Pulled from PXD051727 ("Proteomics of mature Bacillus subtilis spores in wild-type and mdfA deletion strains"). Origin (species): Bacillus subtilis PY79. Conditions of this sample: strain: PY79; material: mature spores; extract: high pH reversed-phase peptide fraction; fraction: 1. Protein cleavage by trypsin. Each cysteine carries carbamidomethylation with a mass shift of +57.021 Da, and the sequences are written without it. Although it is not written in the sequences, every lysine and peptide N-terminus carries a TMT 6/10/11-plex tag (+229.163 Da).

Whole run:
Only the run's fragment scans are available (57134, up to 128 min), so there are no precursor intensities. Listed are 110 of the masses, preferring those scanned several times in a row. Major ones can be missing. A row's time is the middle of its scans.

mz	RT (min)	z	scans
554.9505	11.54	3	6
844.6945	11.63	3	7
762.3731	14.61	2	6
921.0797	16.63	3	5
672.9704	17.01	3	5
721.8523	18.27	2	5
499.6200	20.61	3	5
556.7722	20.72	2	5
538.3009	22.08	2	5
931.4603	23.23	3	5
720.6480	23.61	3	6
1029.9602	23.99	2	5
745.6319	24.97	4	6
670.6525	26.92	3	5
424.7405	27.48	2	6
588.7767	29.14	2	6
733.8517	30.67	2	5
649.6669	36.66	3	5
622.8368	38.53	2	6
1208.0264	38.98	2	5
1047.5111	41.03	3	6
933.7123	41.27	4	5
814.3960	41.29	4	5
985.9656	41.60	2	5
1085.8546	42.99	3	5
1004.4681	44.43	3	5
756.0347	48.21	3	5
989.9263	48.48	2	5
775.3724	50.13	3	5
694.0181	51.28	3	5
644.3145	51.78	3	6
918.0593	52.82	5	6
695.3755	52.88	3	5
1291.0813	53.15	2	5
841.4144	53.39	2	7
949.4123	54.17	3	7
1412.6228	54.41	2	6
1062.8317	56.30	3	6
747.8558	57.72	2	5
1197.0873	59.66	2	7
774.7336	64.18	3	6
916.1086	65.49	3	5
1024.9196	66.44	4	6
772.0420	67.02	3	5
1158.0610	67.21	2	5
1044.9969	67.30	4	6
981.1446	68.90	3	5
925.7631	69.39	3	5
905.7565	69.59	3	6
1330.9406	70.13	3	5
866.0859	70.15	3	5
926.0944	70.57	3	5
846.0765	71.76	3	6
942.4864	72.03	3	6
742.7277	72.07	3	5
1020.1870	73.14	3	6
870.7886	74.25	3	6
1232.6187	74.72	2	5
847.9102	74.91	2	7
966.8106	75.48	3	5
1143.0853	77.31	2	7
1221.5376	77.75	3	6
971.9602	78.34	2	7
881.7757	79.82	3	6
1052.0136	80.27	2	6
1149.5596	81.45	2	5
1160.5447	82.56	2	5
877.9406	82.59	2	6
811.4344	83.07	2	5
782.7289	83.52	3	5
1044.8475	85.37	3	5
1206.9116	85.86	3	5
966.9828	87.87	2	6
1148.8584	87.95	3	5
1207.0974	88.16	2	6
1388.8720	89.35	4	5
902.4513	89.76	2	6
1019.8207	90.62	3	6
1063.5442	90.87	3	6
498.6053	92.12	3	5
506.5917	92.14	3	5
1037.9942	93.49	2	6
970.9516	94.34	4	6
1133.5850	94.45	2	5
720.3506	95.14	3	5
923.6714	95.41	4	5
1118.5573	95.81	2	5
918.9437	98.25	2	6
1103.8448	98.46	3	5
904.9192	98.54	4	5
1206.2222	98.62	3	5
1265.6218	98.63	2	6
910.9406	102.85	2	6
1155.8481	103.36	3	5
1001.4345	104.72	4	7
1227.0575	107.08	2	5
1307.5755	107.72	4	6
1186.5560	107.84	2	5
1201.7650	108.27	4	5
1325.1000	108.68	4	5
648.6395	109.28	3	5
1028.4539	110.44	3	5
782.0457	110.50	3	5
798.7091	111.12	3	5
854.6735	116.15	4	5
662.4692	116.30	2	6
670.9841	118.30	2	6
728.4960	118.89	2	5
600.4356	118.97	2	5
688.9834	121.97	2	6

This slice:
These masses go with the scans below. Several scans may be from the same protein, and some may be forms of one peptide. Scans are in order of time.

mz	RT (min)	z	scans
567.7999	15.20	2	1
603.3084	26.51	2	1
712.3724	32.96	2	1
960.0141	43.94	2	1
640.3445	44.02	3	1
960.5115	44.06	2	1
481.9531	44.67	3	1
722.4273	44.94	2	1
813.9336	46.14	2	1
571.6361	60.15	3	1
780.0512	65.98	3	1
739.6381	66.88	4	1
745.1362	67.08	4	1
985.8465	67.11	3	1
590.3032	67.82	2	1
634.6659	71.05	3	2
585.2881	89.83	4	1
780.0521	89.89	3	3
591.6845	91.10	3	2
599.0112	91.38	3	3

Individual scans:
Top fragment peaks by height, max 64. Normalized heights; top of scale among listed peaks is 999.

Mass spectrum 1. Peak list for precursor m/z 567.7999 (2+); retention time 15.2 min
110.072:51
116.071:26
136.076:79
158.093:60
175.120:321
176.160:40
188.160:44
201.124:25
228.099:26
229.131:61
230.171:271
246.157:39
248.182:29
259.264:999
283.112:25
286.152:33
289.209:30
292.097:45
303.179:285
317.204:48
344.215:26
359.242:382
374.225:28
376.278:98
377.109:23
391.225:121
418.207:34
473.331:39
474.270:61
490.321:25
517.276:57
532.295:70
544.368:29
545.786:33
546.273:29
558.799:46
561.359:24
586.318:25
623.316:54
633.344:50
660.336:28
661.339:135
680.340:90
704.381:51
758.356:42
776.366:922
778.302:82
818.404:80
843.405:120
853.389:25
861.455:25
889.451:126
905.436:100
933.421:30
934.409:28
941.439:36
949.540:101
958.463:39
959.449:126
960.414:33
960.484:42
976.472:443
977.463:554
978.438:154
Labelled peaks:
  175.120 y1
  246.157 y2
  359.242 y3
  474.270 y4
  660.336 y6
  818.404 y8
  317.204 b1
  374.225 b2
  532.295 b4
  661.339 b5
  776.366 b6
  889.451 b7
  960.484 b8
  158.093 y1-NH3
  229.131 y2-NH3
  758.356 b6-H2O
  289.209 a1
  633.344 a5
  861.455 a7
  558.799 precursor-H2O^2+
  230.171 whole tag
Suggested sequence: SGTGEDIAR
Match confidence: almost certain, 99%
Other candidates: nothing close
Protein: Putative oxidoreductase YtkK (ytkK, O34308)

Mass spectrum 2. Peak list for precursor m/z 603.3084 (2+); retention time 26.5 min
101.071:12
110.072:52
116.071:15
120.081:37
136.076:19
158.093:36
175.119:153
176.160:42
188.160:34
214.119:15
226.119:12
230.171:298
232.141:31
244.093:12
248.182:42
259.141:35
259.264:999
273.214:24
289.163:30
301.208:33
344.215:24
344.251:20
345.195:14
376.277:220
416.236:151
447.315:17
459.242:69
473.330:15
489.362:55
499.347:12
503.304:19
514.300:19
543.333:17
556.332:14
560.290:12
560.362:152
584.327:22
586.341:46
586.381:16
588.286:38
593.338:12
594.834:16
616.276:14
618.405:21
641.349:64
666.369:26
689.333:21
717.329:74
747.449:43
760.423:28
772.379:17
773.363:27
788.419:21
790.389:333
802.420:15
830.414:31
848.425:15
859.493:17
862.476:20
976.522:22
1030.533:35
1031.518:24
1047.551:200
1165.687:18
Labelled peaks:
  175.119 y1
  790.389 y7
  301.208 b1
  416.236 b2
  584.327 b4
  641.349 b5
  788.419 b6
  158.093 y1-NH3
  772.379 y7-H2O
  773.363 y7-NH3
  273.214 a1
  556.332 a4
  760.423 a6
  226.119 int. PAG
  616.276 int. PAGFQD
  101.071 imm Q
  120.081 imm F
  230.171 whole tag
Suggested sequence: ADPAGFQDR
Match confidence: almost certain, 99%
Other candidates: nothing close
Protein: Putative spore germination protein YfkR (yfkR, O35028)

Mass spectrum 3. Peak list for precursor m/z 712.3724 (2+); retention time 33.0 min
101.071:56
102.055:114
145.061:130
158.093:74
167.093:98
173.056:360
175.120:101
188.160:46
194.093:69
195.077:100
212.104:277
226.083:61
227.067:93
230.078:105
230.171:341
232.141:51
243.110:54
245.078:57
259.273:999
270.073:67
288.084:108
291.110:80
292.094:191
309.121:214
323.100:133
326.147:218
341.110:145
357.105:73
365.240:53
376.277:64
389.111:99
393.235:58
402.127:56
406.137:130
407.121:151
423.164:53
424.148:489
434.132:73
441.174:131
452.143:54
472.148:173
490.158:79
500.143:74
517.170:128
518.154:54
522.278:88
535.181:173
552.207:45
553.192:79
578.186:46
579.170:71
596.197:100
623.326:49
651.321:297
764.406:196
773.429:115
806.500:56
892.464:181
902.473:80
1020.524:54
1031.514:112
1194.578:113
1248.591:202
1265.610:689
Labelled peaks:
  175.120 y1
  232.141 y2
  773.429 y7
  902.473 y8
  1031.514 y9
  393.235 b1
  522.278 b2
  651.321 b3
  764.406 b4
  892.464 b5
  1020.524 b6
  158.093 y1-NH3
  365.240 a1
  623.326 a3
  101.071 imm Q
  102.055 imm E
  230.171 whole tag
Suggested sequence: YEELQQTAGR
Match confidence: almost certain, 99%
Other candidates: nothing close
Protein: Keratin, type II cytoskeletal 5 (KRT5, P13647, Homo sapiens) (or a close relative), a common contaminant

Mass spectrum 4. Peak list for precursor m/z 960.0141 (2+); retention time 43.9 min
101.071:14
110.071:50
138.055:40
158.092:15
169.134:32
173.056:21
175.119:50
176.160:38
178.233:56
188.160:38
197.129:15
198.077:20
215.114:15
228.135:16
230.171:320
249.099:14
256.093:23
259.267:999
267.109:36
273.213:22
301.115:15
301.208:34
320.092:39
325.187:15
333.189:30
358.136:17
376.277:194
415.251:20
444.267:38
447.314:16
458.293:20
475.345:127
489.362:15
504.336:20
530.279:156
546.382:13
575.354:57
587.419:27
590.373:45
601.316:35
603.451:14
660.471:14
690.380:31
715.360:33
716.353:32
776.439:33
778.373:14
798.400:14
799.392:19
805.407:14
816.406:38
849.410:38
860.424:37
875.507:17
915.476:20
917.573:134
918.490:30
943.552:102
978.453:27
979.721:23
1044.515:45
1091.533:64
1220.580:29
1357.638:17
Labelled peaks:
  376.277 y1
  475.345 y2
  590.373 y3
  776.439 y5
  875.507 y6
  301.208 b1
  415.251 b2
  530.279 b3
  601.316 b4
  715.360 b5
  816.406 b6
  915.476 b7
  1044.515 b8
  798.400 b6-H2O
  273.213 a1
  301.115 int. NDA
  230.171 whole tag
Suggested sequence: ANDANTVEVADDVK
Match confidence: highly likely, 90%
Other candidates: nothing close
Protein: Swarming motility protein SwrC (swrC, O31501)

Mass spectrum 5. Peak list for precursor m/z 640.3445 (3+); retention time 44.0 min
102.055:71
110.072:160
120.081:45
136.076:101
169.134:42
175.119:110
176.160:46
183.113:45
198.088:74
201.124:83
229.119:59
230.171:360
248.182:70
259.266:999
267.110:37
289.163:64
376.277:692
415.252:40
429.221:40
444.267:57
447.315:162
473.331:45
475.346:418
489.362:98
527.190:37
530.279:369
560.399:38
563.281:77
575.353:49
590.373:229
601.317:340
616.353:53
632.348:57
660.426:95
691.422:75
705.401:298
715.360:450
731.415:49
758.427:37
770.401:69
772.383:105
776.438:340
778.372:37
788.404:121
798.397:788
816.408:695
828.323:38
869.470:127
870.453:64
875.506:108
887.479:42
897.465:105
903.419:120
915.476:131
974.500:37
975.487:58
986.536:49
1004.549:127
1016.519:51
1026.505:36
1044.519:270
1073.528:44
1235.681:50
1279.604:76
Same neutral mass as scan 4, in a different charge state and at about the same time. The peaks in common include scan 4's b6, b7, b8, y1, y2, y3, y5 and y6.
Labelled peaks:
  376.277 y1
  475.346 y2
  590.373 y3
  705.401 y4
  776.438 y5
  875.506 y6
  1004.549 y7
  415.252 b2
  530.279 b3
  601.317 b4
  715.360 b5
  816.408 b6
  915.476 b7
  1044.519 b8
  758.427 y5-H2O
  986.536 y7-H2O
  798.397 b6-H2O
  897.465 b7-H2O
  1026.505 b8-H2O
  887.479 a7
  1016.519 a8
  183.113 int. TV-H2O
  201.124 int. TV
  229.119 int. VE
  102.055 imm E
  230.171 whole tag
Suggested sequence: ANDANTVEVADDVK
Match confidence: almost certain, 99%
Other candidates: nothing close
Protein: Swarming motility protein SwrC (swrC, O31501)

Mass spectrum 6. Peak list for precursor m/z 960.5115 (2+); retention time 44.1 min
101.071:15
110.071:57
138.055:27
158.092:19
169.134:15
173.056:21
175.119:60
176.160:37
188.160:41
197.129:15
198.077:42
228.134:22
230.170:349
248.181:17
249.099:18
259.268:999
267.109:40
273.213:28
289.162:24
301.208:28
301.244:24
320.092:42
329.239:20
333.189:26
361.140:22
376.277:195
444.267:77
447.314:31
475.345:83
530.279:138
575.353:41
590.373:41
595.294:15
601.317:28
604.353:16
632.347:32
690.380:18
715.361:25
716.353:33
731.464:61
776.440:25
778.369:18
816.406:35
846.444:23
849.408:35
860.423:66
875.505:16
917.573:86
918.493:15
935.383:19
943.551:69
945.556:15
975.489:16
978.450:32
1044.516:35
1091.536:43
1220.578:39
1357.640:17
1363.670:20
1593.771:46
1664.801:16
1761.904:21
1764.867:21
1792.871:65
Labelled peaks:
  376.277 y1
  475.345 y2
  590.373 y3
  776.440 y5
  875.505 y6
  301.208 b1
  530.279 b3
  601.317 b4
  715.361 b5
  816.406 b6
  1044.516 b8
  273.213 a1
  230.170 whole tag
Suggested sequence: ANDANTVEVADDVK picked at isotope +1
Match confidence: almost certain, 99%
Other candidates: nothing close
Protein: Swarming motility protein SwrC (swrC, O31501)

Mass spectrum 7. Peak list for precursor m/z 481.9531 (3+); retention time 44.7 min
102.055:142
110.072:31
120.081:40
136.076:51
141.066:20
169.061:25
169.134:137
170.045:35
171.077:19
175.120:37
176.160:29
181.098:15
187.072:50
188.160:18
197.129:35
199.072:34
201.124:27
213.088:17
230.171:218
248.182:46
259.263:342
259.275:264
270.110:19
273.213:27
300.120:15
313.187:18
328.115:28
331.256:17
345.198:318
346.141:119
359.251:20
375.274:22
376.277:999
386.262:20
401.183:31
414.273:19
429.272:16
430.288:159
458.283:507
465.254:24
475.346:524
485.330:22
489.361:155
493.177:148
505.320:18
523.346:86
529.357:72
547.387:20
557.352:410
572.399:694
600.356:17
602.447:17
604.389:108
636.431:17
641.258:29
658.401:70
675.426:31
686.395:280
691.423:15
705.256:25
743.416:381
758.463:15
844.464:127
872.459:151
Labelled peaks:
  376.277 y1
  475.346 y2
  572.399 y3
  758.463 y5
  345.198 b1
  458.283 b2
  557.352 b3
  686.395 b4
  743.416 b5
  872.459 b6
  359.251 y1-NH3
  430.288 a2
  529.357 a3
  658.401 a4
  844.464 a6
  169.061 int. EG-H2O
  169.134 int. PV-CO
  187.072 int. EG
  197.129 int. PV
  102.055 imm E
  230.171 whole tag
Suggested sequence: DIVEGEPVK
Match confidence: almost certain, 99%
Other candidates: nothing close
Protein: Dihydroneopterin aldolase (folB, P28823)

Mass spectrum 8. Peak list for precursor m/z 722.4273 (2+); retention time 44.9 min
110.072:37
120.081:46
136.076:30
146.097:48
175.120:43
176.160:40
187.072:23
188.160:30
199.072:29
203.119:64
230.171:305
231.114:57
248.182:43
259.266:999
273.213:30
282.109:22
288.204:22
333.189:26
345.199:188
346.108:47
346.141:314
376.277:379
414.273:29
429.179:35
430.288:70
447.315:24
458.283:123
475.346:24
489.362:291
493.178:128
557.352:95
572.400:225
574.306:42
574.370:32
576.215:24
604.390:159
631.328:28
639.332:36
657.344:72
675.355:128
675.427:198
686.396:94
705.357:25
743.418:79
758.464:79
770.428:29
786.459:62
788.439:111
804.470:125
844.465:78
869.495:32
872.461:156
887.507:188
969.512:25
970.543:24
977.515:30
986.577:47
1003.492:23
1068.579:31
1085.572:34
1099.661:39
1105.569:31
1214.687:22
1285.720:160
Same neutral mass as scan 7, at another charge and at about the same time. The peaks in common include that scan's b3, b4, b5, b6, y1, y2, y3 and y5.
Labelled peaks:
  376.277 y1
  475.346 y2
  572.400 y3
  758.464 y5
  887.507 y6
  986.577 y7
  1099.661 y8
  345.199 b1
  458.283 b2
  557.352 b3
  686.396 b4
  743.418 b5
  872.461 b6
  969.512 b7
  1068.579 b8
  869.495 y6-H2O
  430.288 a2
  844.465 a6
  230.171 whole tag
Suggested sequence: DIVEGEPVK
Match confidence: almost certain, 99%
Other candidates: nothing close
Protein: Dihydroneopterin aldolase (folB, P28823)

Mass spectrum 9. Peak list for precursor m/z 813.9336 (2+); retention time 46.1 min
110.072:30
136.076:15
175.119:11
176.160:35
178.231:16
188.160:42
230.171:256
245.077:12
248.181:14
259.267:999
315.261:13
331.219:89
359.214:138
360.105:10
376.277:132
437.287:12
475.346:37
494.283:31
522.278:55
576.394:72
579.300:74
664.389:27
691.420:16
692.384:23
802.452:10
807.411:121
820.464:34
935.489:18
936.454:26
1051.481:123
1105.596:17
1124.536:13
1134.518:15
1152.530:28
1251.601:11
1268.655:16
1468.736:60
Labelled peaks:
  376.277 y1
  475.346 y2
  576.394 y3
  691.420 y4
  820.464 y5
  935.489 y6
  1105.596 y8
  1268.655 y9
  359.214 b1
  522.278 b2
  579.300 b3
  692.384 b4
  807.411 b5
  936.454 b6
  1051.481 b7
  1152.530 b8
  1251.601 b9
  802.452 y5-H2O
  1134.518 b8-H2O
  331.219 a1
  494.283 a2
  664.389 a4
  1124.536 a8
  245.077 int. DE
  360.105 int. DED
  136.076 imm Y
  230.171 whole tag
Suggested sequence: EYGLDEDTVK
Match confidence: almost certain, 99%
Other candidates: nothing close
Protein: Swarming motility protein SwrC (swrC, O31501)

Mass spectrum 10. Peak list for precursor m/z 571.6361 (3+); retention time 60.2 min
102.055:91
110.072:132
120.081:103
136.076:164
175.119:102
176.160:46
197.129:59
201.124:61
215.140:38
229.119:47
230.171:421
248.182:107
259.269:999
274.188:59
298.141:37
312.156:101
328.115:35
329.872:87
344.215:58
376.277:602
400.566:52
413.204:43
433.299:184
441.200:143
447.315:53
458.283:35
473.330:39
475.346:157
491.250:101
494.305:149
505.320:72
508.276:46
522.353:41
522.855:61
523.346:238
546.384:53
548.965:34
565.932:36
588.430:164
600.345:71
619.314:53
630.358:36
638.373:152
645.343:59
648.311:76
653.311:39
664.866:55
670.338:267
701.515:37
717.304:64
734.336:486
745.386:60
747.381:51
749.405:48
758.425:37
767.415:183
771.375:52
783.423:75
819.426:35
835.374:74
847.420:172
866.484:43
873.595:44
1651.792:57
Labelled peaks:
  376.277 y1
  523.346 y2
  638.373 y3
  767.415 y4
  866.484 y5
  344.215 b1
  491.250 b2
  619.314 b3
  734.336 b4
  847.420 b5
  749.405 y4-H2O
  670.338 b4-CH4SO
  717.304 b4-NH3
  783.423 b5-CH4SO
  819.426 a5
  102.055 imm E
  120.081 imm F
  230.171 whole tag
Suggested sequence: NM(ox)QDLVEDFK
Match confidence: almost certain, 99%
Other candidates: nothing close
Protein: Keratin, type II cytoskeletal 5 (KRT5, P13647, Homo sapiens) (or a close relative), a common contaminant

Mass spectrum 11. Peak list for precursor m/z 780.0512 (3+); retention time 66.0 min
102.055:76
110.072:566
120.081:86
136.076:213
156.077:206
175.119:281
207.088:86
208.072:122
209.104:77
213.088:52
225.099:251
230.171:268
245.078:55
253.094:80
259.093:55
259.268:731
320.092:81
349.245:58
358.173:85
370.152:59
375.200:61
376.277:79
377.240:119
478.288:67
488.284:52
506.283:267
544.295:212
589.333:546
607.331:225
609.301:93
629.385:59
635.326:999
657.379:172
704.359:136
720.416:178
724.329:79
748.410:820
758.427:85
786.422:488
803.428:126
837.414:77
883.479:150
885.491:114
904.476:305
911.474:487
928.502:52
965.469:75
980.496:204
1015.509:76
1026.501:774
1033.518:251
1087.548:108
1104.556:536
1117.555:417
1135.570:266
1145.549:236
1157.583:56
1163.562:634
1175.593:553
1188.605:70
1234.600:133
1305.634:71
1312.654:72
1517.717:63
Labelled peaks:
  175.119 y1
  375.200 y3
  488.284 y4
  589.333 y5
  704.359 y6
  803.428 y7
  904.476 y8
  1033.518 y9
  1104.556 y10
  1175.593 y11
  1312.654 y12
  377.240 b1
  506.283 b2
  635.326 b3
  748.410 b4
  911.474 b5
  1026.501 b6
  1163.562 b7
  1234.600 b8
  1305.634 b9
  358.173 y3-NH3
  1015.509 y9-H2O
  1157.583 y11-H2O
  1145.549 b7-H2O
  1517.717 b11-H2O
  349.245 a1
  478.288 a2
  607.331 a3
  720.416 a4
  883.479 a5
  1135.570 a7
  209.104 int. HA
  225.099 int. DH-CO
  253.094 int. DH
  259.093 int. EE
  102.055 imm E
  110.072 imm H
  120.081 imm F
  136.076 imm Y
  230.171 whole tag
Suggested sequence: FEELYDHAAETVDTIAER
Match confidence: almost certain, 99%
Other candidates: nothing close
Protein: Metalloregulation DNA-binding stress protein (mrgA, P37960)

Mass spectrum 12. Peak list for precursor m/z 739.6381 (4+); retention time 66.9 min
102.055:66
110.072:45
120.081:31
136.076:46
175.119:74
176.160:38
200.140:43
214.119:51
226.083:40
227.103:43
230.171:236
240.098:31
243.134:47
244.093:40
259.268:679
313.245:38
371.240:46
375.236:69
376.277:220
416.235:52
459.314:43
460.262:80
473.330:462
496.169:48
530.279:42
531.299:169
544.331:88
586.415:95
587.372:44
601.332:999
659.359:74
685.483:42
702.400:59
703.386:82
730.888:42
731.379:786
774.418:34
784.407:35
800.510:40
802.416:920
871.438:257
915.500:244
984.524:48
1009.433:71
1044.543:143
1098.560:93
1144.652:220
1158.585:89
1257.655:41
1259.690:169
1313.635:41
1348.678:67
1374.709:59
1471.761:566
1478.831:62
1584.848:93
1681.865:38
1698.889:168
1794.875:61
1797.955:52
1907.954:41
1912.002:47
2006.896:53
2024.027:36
Labelled peaks:
  175.119 y1
  375.236 y3
  601.332 y5
  1144.652 y8
  1259.690 y9
  1374.709 y10
  1471.761 y11
  1584.848 y12
  1698.889 y13
  1797.955 y14
  1912.002 y15
  460.262 b2
  531.299 b3
  731.379 b5
  802.416 b6
  915.500 b7
  1044.543 b8
  1158.585 b9
  1257.655 b10
  1681.865 y13-NH3
  2024.027 y16-NH3
  784.407 b6-H2O
  1794.875 b15-NH3
  703.386 a5
  774.418 a6
  214.119 int. NV
  226.083 int. EN-H2O
  227.103 int. PE
  243.134 int. LE
  244.093 int. EN
  544.331 int. DAK
  659.359 int. DDAK
  871.438 int. PDDAKD
  102.055 imm E
  230.171 whole tag
Suggested sequence: TEAAEALENVNLPDDAKDPEISR
Match confidence: almost certain, 99%
Other candidates: nothing close
Protein: Swarming motility protein SwrC (swrC, O31501)

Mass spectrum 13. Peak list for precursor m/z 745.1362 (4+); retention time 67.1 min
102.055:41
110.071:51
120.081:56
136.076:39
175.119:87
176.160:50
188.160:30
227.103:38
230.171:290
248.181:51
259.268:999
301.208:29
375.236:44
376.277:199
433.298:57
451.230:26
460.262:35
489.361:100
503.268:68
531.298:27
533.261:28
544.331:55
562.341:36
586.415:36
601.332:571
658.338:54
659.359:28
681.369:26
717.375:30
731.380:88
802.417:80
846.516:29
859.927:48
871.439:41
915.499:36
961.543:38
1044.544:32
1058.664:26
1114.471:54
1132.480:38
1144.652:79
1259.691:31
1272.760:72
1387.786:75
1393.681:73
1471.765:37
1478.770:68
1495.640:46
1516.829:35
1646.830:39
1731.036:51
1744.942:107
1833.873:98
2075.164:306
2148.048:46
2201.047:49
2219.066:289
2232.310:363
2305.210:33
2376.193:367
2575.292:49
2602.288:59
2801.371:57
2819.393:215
Relative to scan 12, this peptide measures about 21.99 Da heavier. Shared peaks include that scan's b6, b7, y1, y3, y5, y8, y9 and y11.
Labelled peaks:
  175.119 y1
  375.236 y3
  601.332 y5
  1144.652 y8
  1259.691 y9
  1471.765 y11
  2376.193 y19
  460.262 b2
  531.298 b3
  731.380 b5
  802.417 b6
  915.499 b7
  1393.681 b11
  1833.873 b15
  544.331 int. DAK
  659.359 int. DDAK
  871.439 int. PDDAKD
  102.055 imm E
  230.171 whole tag
Suggested sequence: TEAAEALENVNLPDDAKDPEISR with a sodium ion in place of a proton (+21.982 Da) (unlocalised)
Match confidence: highly likely, 90%
Other candidates: nothing close
Protein: Swarming motility protein SwrC (swrC, O31501)

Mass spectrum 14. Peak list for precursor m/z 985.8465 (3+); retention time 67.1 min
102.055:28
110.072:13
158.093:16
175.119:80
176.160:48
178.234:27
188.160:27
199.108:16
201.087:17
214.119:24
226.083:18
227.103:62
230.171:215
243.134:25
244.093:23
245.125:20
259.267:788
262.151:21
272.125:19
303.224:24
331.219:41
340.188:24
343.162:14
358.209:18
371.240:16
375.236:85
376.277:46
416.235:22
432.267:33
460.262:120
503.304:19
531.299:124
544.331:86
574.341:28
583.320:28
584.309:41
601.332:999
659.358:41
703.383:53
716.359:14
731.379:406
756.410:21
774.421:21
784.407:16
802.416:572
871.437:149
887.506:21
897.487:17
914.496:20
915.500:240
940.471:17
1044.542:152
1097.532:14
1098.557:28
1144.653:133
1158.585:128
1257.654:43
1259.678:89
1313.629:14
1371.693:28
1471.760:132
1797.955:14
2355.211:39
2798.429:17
The same neutral mass as scan 12, in a different charge state and at about the same time. Shared peaks include that scan's b10, y1, y3, y5, y8, y9, y11 and y14.
Labelled peaks:
  175.119 y1
  262.151 y2
  375.236 y3
  601.332 y5
  716.359 y6
  1144.653 y8
  1259.678 y9
  1471.760 y11
  1797.955 y14
  331.219 b1
  460.262 b2
  531.299 b3
  731.379 b5
  802.416 b6
  915.500 b7
  1044.542 b8
  1158.585 b9
  1257.654 b10
  1371.693 b11
  2355.211 b18
  158.093 y1-NH3
  245.125 y2-NH3
  358.209 y3-NH3
  583.320 y5-H2O
  584.309 y5-NH3
  784.407 b6-H2O
  897.487 b7-H2O
  303.224 a1
  432.267 a2
  503.304 a3
  703.383 a5
  774.421 a6
  887.506 a7
  199.108 int. PE-CO
  201.087 int. EA
  214.119 int. NV
  226.083 int. EN-H2O
  227.103 int. PE
  243.134 int. LE
  244.093 int. EN
  272.125 int. EAA
  340.188 int. PEI
  343.162 int. ENV
  544.331 int. DAK
  659.358 int. DDAK
  756.410 int. PDDAK
  871.437 int. PDDAKD
  102.055 imm E
  230.171 whole tag
Suggested sequence: TEAAEALENVNLPDDAKDPEISR
Match confidence: almost certain, 99%
Other candidates: nothing close
Protein: Swarming motility protein SwrC (swrC, O31501)

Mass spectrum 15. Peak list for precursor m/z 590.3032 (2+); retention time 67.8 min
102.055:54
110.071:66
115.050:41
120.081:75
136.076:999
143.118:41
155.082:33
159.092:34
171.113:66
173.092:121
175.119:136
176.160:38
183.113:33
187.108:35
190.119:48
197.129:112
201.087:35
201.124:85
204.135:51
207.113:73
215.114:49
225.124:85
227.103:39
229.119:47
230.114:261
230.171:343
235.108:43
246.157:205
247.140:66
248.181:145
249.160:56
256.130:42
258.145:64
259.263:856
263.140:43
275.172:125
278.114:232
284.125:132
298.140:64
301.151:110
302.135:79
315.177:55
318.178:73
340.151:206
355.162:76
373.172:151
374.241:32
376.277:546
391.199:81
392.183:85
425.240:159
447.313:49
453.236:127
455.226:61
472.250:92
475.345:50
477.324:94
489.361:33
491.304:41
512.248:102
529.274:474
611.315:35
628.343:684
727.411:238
Labelled peaks: no assignments
Suggested sequence: unknown

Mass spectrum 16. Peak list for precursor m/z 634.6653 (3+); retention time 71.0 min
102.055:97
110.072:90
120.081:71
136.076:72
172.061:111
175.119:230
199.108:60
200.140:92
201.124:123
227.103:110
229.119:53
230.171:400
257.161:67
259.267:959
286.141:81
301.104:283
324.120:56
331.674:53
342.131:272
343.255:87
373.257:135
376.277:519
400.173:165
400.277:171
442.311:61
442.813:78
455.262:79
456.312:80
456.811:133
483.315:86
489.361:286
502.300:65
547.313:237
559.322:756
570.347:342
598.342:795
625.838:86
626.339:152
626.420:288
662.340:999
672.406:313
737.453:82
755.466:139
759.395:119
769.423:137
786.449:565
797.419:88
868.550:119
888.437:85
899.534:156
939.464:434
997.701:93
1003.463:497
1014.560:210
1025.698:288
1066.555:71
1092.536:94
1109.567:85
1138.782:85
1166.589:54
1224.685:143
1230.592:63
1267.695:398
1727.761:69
Labelled peaks:
  175.119 y1
  373.257 y3
  502.300 y4
  559.322 y5
  672.406 y6
  786.449 y7
  899.534 y8
  1014.560 y9
  343.255 b1
  400.277 b2
  547.313 b3
  662.340 b4
  759.395 b5
  888.437 b6
  1003.463 b7
  1230.592 b9
  257.161 y2-NH3
  769.423 y7-NH3
  483.315 b3-CH4SO
  598.342 b4-CH4SO
  939.464 b7-CH4SO
  1166.589 b9-CH4SO
  286.141 int. GEV
  324.120 int. DPE-H2O
  342.131 int. DPE
  102.055 imm E
  230.171 whole tag
Suggested sequence: LGM(ox)DPEDINIGEVVR
Match confidence: almost certain, 99%
Other candidates: nothing close
Protein: HTH-type transcriptional regulator NsrR (nsrR, O07573)

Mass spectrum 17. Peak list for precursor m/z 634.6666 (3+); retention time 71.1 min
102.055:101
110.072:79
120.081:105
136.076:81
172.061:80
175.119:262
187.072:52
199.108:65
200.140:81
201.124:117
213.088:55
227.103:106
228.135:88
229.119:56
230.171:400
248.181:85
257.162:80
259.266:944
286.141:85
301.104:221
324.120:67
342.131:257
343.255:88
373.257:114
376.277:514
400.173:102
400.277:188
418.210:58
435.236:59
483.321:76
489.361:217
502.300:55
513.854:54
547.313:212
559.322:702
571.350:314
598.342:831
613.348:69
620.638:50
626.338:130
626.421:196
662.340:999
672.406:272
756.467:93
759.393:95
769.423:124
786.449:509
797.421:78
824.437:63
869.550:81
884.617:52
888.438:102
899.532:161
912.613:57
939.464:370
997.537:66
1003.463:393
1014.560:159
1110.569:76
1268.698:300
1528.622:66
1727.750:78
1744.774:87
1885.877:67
Same precursor as scan 16 and at about the same time. Shared peaks include that scan's y1, y3, y4, y5, y6, y7, y8 and y9.
Labelled peaks:
  175.119 y1
  373.257 y3
  502.300 y4
  559.322 y5
  672.406 y6
  786.449 y7
  899.532 y8
  1014.560 y9
  343.255 b1
  400.277 b2
  547.313 b3
  662.340 b4
  759.393 b5
  888.438 b6
  1003.463 b7
  257.162 y2-NH3
  769.423 y7-NH3
  997.537 y9-NH3
  598.342 b4-CH4SO
  824.437 b6-CH4SO
  939.464 b7-CH4SO
  286.141 int. GEV
  324.120 int. DPE-H2O
  342.131 int. DPE
  102.055 imm E
  230.171 whole tag
Suggested sequence: LGM(ox)DPEDINIGEVVR
Match confidence: almost certain, 99%
Other candidates: nothing close
Protein: HTH-type transcriptional regulator NsrR (nsrR, O07573)

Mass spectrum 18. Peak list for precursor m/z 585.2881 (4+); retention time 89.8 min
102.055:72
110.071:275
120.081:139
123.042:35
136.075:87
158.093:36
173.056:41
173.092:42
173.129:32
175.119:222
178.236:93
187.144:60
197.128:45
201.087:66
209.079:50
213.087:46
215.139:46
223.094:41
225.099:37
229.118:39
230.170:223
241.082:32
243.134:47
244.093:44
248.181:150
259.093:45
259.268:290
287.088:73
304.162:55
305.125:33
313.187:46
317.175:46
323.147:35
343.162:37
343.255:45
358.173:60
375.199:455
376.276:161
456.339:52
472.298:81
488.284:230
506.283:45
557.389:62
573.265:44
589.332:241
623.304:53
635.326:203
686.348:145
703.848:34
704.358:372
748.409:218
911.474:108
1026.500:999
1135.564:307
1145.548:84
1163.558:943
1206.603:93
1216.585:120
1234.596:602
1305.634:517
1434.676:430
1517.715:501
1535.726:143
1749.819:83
Same neutral mass as scan 11, in a different charge state, but 24 min later. Shared peaks include that scan's b7, b8, b9, y1, y3, y4, y5 and y6.
Labelled peaks:
  175.119 y1
  304.162 y2
  375.199 y3
  488.284 y4
  589.332 y5
  704.358 y6
  506.283 b2
  635.326 b3
  748.409 b4
  911.474 b5
  1026.500 b6
  1163.558 b7
  1234.596 b8
  1305.634 b9
  1434.676 b10
  1535.726 b11
  1749.819 b13
  158.093 y1-NH3
  358.173 y3-NH3
  686.348 y6-H2O
  1145.548 b7-H2O
  1216.585 b8-H2O
  1517.715 b11-H2O
  1135.564 a7
  1206.603 a8
  173.092 int. AE-CO
  187.144 int. TI-CO
  197.128 int. TI-H2O
  201.087 int. AE
  215.139 int. TI
  241.082 int. EE-H2O
  243.134 int. EL
  259.093 int. EE
  102.055 imm E
  110.071 imm H
  120.081 imm F
  136.075 imm Y
  230.170 whole tag
Suggested sequence: FEELYDHAAETVDTIAER
Match confidence: almost certain, 99%
Other candidates: nothing close
Protein: Metalloregulation DNA-binding stress protein (mrgA, P37960)

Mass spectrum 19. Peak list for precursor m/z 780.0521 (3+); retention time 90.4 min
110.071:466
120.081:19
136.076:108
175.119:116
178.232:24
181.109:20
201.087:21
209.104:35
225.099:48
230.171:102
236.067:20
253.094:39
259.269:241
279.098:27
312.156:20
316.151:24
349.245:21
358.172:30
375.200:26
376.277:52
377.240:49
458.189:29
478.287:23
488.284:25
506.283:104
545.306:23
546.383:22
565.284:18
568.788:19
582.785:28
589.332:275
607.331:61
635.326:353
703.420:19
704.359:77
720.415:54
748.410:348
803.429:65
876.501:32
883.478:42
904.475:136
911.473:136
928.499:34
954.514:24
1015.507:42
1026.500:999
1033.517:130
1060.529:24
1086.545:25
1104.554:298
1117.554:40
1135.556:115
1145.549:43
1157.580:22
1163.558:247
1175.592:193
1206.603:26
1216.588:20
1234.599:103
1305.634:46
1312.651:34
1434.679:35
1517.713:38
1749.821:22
The same precursor as scan 11, but 24 min later. The peaks in common include scan 11's y5, y6, y7, y8, y9, y10, y11 and y12.
Labelled peaks:
  175.119 y1
  375.200 y3
  488.284 y4
  589.332 y5
  704.359 y6
  803.429 y7
  904.475 y8
  1033.517 y9
  1104.554 y10
  1175.592 y11
  1312.651 y12
  377.240 b1
  506.283 b2
  635.326 b3
  748.410 b4
  911.473 b5
  1026.500 b6
  1163.558 b7
  1234.599 b8
  1305.634 b9
  1434.679 b10
  1749.821 b13
  358.172 y3-NH3
  1015.507 y9-H2O
  1086.545 y10-H2O
  1157.580 y11-H2O
  1145.549 b7-H2O
  1216.588 b8-H2O
  1517.713 b11-H2O
  349.245 a1
  478.287 a2
  607.331 a3
  720.415 a4
  883.478 a5
  1206.603 a8
  181.109 int. HA-CO
  201.087 int. AE
  209.104 int. HA
  225.099 int. DH-CO
  253.094 int. DH
  279.098 int. YD
  316.151 int. TVD
  110.071 imm H
  120.081 imm F
  136.076 imm Y
  230.171 whole tag
Suggested sequence: FEELYDHAAETVDTIAER
Match confidence: almost certain, 99%
Other candidates: nothing close
Protein: Metalloregulation DNA-binding stress protein (mrgA, P37960)

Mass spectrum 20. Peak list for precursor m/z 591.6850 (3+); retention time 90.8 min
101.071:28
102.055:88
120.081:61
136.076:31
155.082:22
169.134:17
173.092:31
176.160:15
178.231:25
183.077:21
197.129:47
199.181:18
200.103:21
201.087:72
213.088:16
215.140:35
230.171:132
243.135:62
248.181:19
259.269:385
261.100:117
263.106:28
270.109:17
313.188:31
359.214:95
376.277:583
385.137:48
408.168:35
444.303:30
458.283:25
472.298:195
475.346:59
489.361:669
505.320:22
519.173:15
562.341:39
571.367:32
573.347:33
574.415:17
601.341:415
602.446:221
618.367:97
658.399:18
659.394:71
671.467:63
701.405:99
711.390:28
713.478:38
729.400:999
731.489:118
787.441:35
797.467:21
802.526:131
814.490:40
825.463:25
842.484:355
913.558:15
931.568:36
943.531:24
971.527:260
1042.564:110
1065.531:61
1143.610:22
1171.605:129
Labelled peaks:
  376.277 y1
  489.361 y2
  602.446 y3
  731.489 y4
  802.526 y5
  931.568 y6
  359.214 b1
  472.298 b2
  601.341 b3
  729.400 b4
  842.484 b5
  971.527 b6
  1042.564 b7
  1171.605 b8
  713.478 y4-H2O
  913.558 y6-H2O
  711.390 b4-H2O
  825.463 b5-NH3
  444.303 a2
  573.347 a3
  701.405 a4
  814.490 a5
  943.531 a6
  1143.610 a8
  173.092 int. EA-CO
  183.077 int. EA-H2O
  201.087 int. EA
  215.140 int. IE-CO
  243.135 int. IE
  101.071 imm Q
  102.055 imm E
  230.171 whole tag
Suggested sequence: EIEQLEAEILK
Match confidence: almost certain, 99%
Other candidates: nothing close
Protein: Uncharacterized protein YckD (yckD, P42402)
Looks chimeric with: DLLSEYDFPGDDVPVVK/4 at m/z 592.32, with b2 458.283, y2 475.346, b3 571.367, y3 574.415, b4 658.399, y4 671.467, b5 787.441, b7 1065.531

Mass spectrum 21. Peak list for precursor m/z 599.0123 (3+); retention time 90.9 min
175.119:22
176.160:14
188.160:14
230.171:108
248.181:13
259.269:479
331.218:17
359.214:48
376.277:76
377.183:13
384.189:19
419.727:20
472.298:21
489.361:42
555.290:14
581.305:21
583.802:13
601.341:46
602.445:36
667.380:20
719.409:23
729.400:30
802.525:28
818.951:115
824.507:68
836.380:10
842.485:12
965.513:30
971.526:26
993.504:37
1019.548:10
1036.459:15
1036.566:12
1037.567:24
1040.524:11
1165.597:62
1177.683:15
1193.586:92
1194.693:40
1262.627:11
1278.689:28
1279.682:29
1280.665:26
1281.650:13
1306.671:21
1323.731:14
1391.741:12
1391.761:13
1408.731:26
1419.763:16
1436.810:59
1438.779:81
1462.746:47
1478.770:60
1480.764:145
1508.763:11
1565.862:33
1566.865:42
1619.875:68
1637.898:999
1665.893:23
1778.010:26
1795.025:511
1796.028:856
Labelled peaks:
  376.277 y1
  489.361 y2
  602.445 y3
  802.525 y5
  1194.693 y8
  1323.731 y9
  1436.810 y10
  359.214 b1
  472.298 b2
  601.341 b3
  729.400 b4
  842.485 b5
  993.504 b6
  1193.586 b8
  1306.671 b9
  1419.763 b10
  331.218 a1
  965.513 a6
  1165.597 a8
  1391.761 a10
  1795.025 precursor
  230.171 whole tag
  1796.028 precursor iso1
Suggested sequence: EIEQLEAEILK and a sodium ion in place of a proton (+21.982 Da), position not fixed by the fragments
Match confidence: about even, 40%
Other candidates: another sequence or form, about even, 60%
Protein: Uncharacterized protein YckD (yckD, P42402), if the peptide is right

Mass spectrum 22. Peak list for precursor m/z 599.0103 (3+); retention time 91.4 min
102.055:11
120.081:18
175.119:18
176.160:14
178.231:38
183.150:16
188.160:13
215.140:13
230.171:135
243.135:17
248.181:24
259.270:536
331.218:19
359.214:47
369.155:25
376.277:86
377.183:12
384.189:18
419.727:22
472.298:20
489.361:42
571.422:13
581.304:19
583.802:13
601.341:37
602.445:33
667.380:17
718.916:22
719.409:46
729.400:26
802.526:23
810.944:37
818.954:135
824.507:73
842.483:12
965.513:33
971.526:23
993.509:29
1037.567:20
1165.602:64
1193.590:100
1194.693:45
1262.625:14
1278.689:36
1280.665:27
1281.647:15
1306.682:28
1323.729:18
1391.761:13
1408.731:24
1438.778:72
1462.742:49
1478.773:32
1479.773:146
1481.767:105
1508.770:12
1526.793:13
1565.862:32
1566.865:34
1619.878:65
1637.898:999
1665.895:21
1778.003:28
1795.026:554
Labelled peaks:
  376.277 y1
  489.361 y2
  602.445 y3
  824.507 y5
  1194.693 y8
  1323.729 y9
  718.916 y10^2+
  359.214 b1
  472.298 b2
  601.341 b3
  729.400 b4
  842.483 b5
  971.526 b6
  1193.590 b8
  1306.682 b9
  331.218 a1
  1165.602 a8
  1795.026 precursor
  102.055 imm E
  230.171 whole tag
Suggested sequence: EIEQLEAEILK with a sodium ion in place of a proton (+21.982 Da) (unlocalised)
Match confidence: about even, 40%
Other candidates: another sequence or form, about even, 60%
Protein: Uncharacterized protein YckD (yckD, P42402), if the peptide is right

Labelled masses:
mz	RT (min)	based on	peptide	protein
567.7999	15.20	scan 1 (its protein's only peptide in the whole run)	SGTGEDIAR	ytkK (rests on one peptide)
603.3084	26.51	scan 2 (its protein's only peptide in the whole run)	ADPAGFQDR	yfkR (rests on one peptide)
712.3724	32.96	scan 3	YEELQQTAGR	KRT5 of Homo sapiens (or a close relative), a contaminant
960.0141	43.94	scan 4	ANDANTVEVADDVK	swrC
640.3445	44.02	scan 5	ANDANTVEVADDVK	swrC
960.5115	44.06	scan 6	ANDANTVEVADDVK picked at isotope +1	swrC
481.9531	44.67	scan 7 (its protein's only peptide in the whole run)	DIVEGEPVK	folB (rests on one peptide)
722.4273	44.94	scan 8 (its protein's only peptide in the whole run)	DIVEGEPVK	folB (rests on one peptide)
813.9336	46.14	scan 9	EYGLDEDTVK	swrC
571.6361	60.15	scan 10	NM(ox)QDLVEDFK	KRT5 of Homo sapiens (or a close relative), a contaminant
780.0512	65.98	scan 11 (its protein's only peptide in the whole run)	FEELYDHAAETVDTIAER	mrgA (rests on one peptide)
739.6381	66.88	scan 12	TEAAEALENVNLPDDAKDPEISR	swrC
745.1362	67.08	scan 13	TEAAEALENVNLPDDAKDPEISR plus a sodium ion in place of a proton (+21.982 Da), site not determined	swrC
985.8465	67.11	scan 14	TEAAEALENVNLPDDAKDPEISR	swrC
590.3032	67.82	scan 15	unknown	-
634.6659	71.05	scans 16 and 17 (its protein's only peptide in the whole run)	LGM(ox)DPEDINIGEVVR	nsrR (rests on one peptide)
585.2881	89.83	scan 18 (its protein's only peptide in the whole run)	FEELYDHAAETVDTIAER	mrgA (rests on one peptide)
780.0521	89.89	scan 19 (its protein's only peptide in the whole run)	FEELYDHAAETVDTIAER	mrgA (rests on one peptide)
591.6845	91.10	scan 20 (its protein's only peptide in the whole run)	EIEQLEAEILK	yckD (rests on one peptide)
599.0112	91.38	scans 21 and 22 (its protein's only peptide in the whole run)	EIEQLEAEILK with a sodium ion in place of a proton (+21.982 Da) (unlocalised) (only a guess)	yckD, if the peptide is right (rests on one peptide)

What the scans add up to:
- Scans 3 and 10: 2 peptides of Keratin, type II cytoskeletal 5 (KRT5, P13647, Homo sapiens), a common contaminant. These scans cover residues 246-255 and 365-374 of its 590 residues.
- Scans 4, 5, 6, 9, 12, 13 and 14: 3 peptides of Swarming motility protein SwrC (swrC, O31501). These scans cover residues 107-129, 194-203 and 321-334 of its 1052 residues.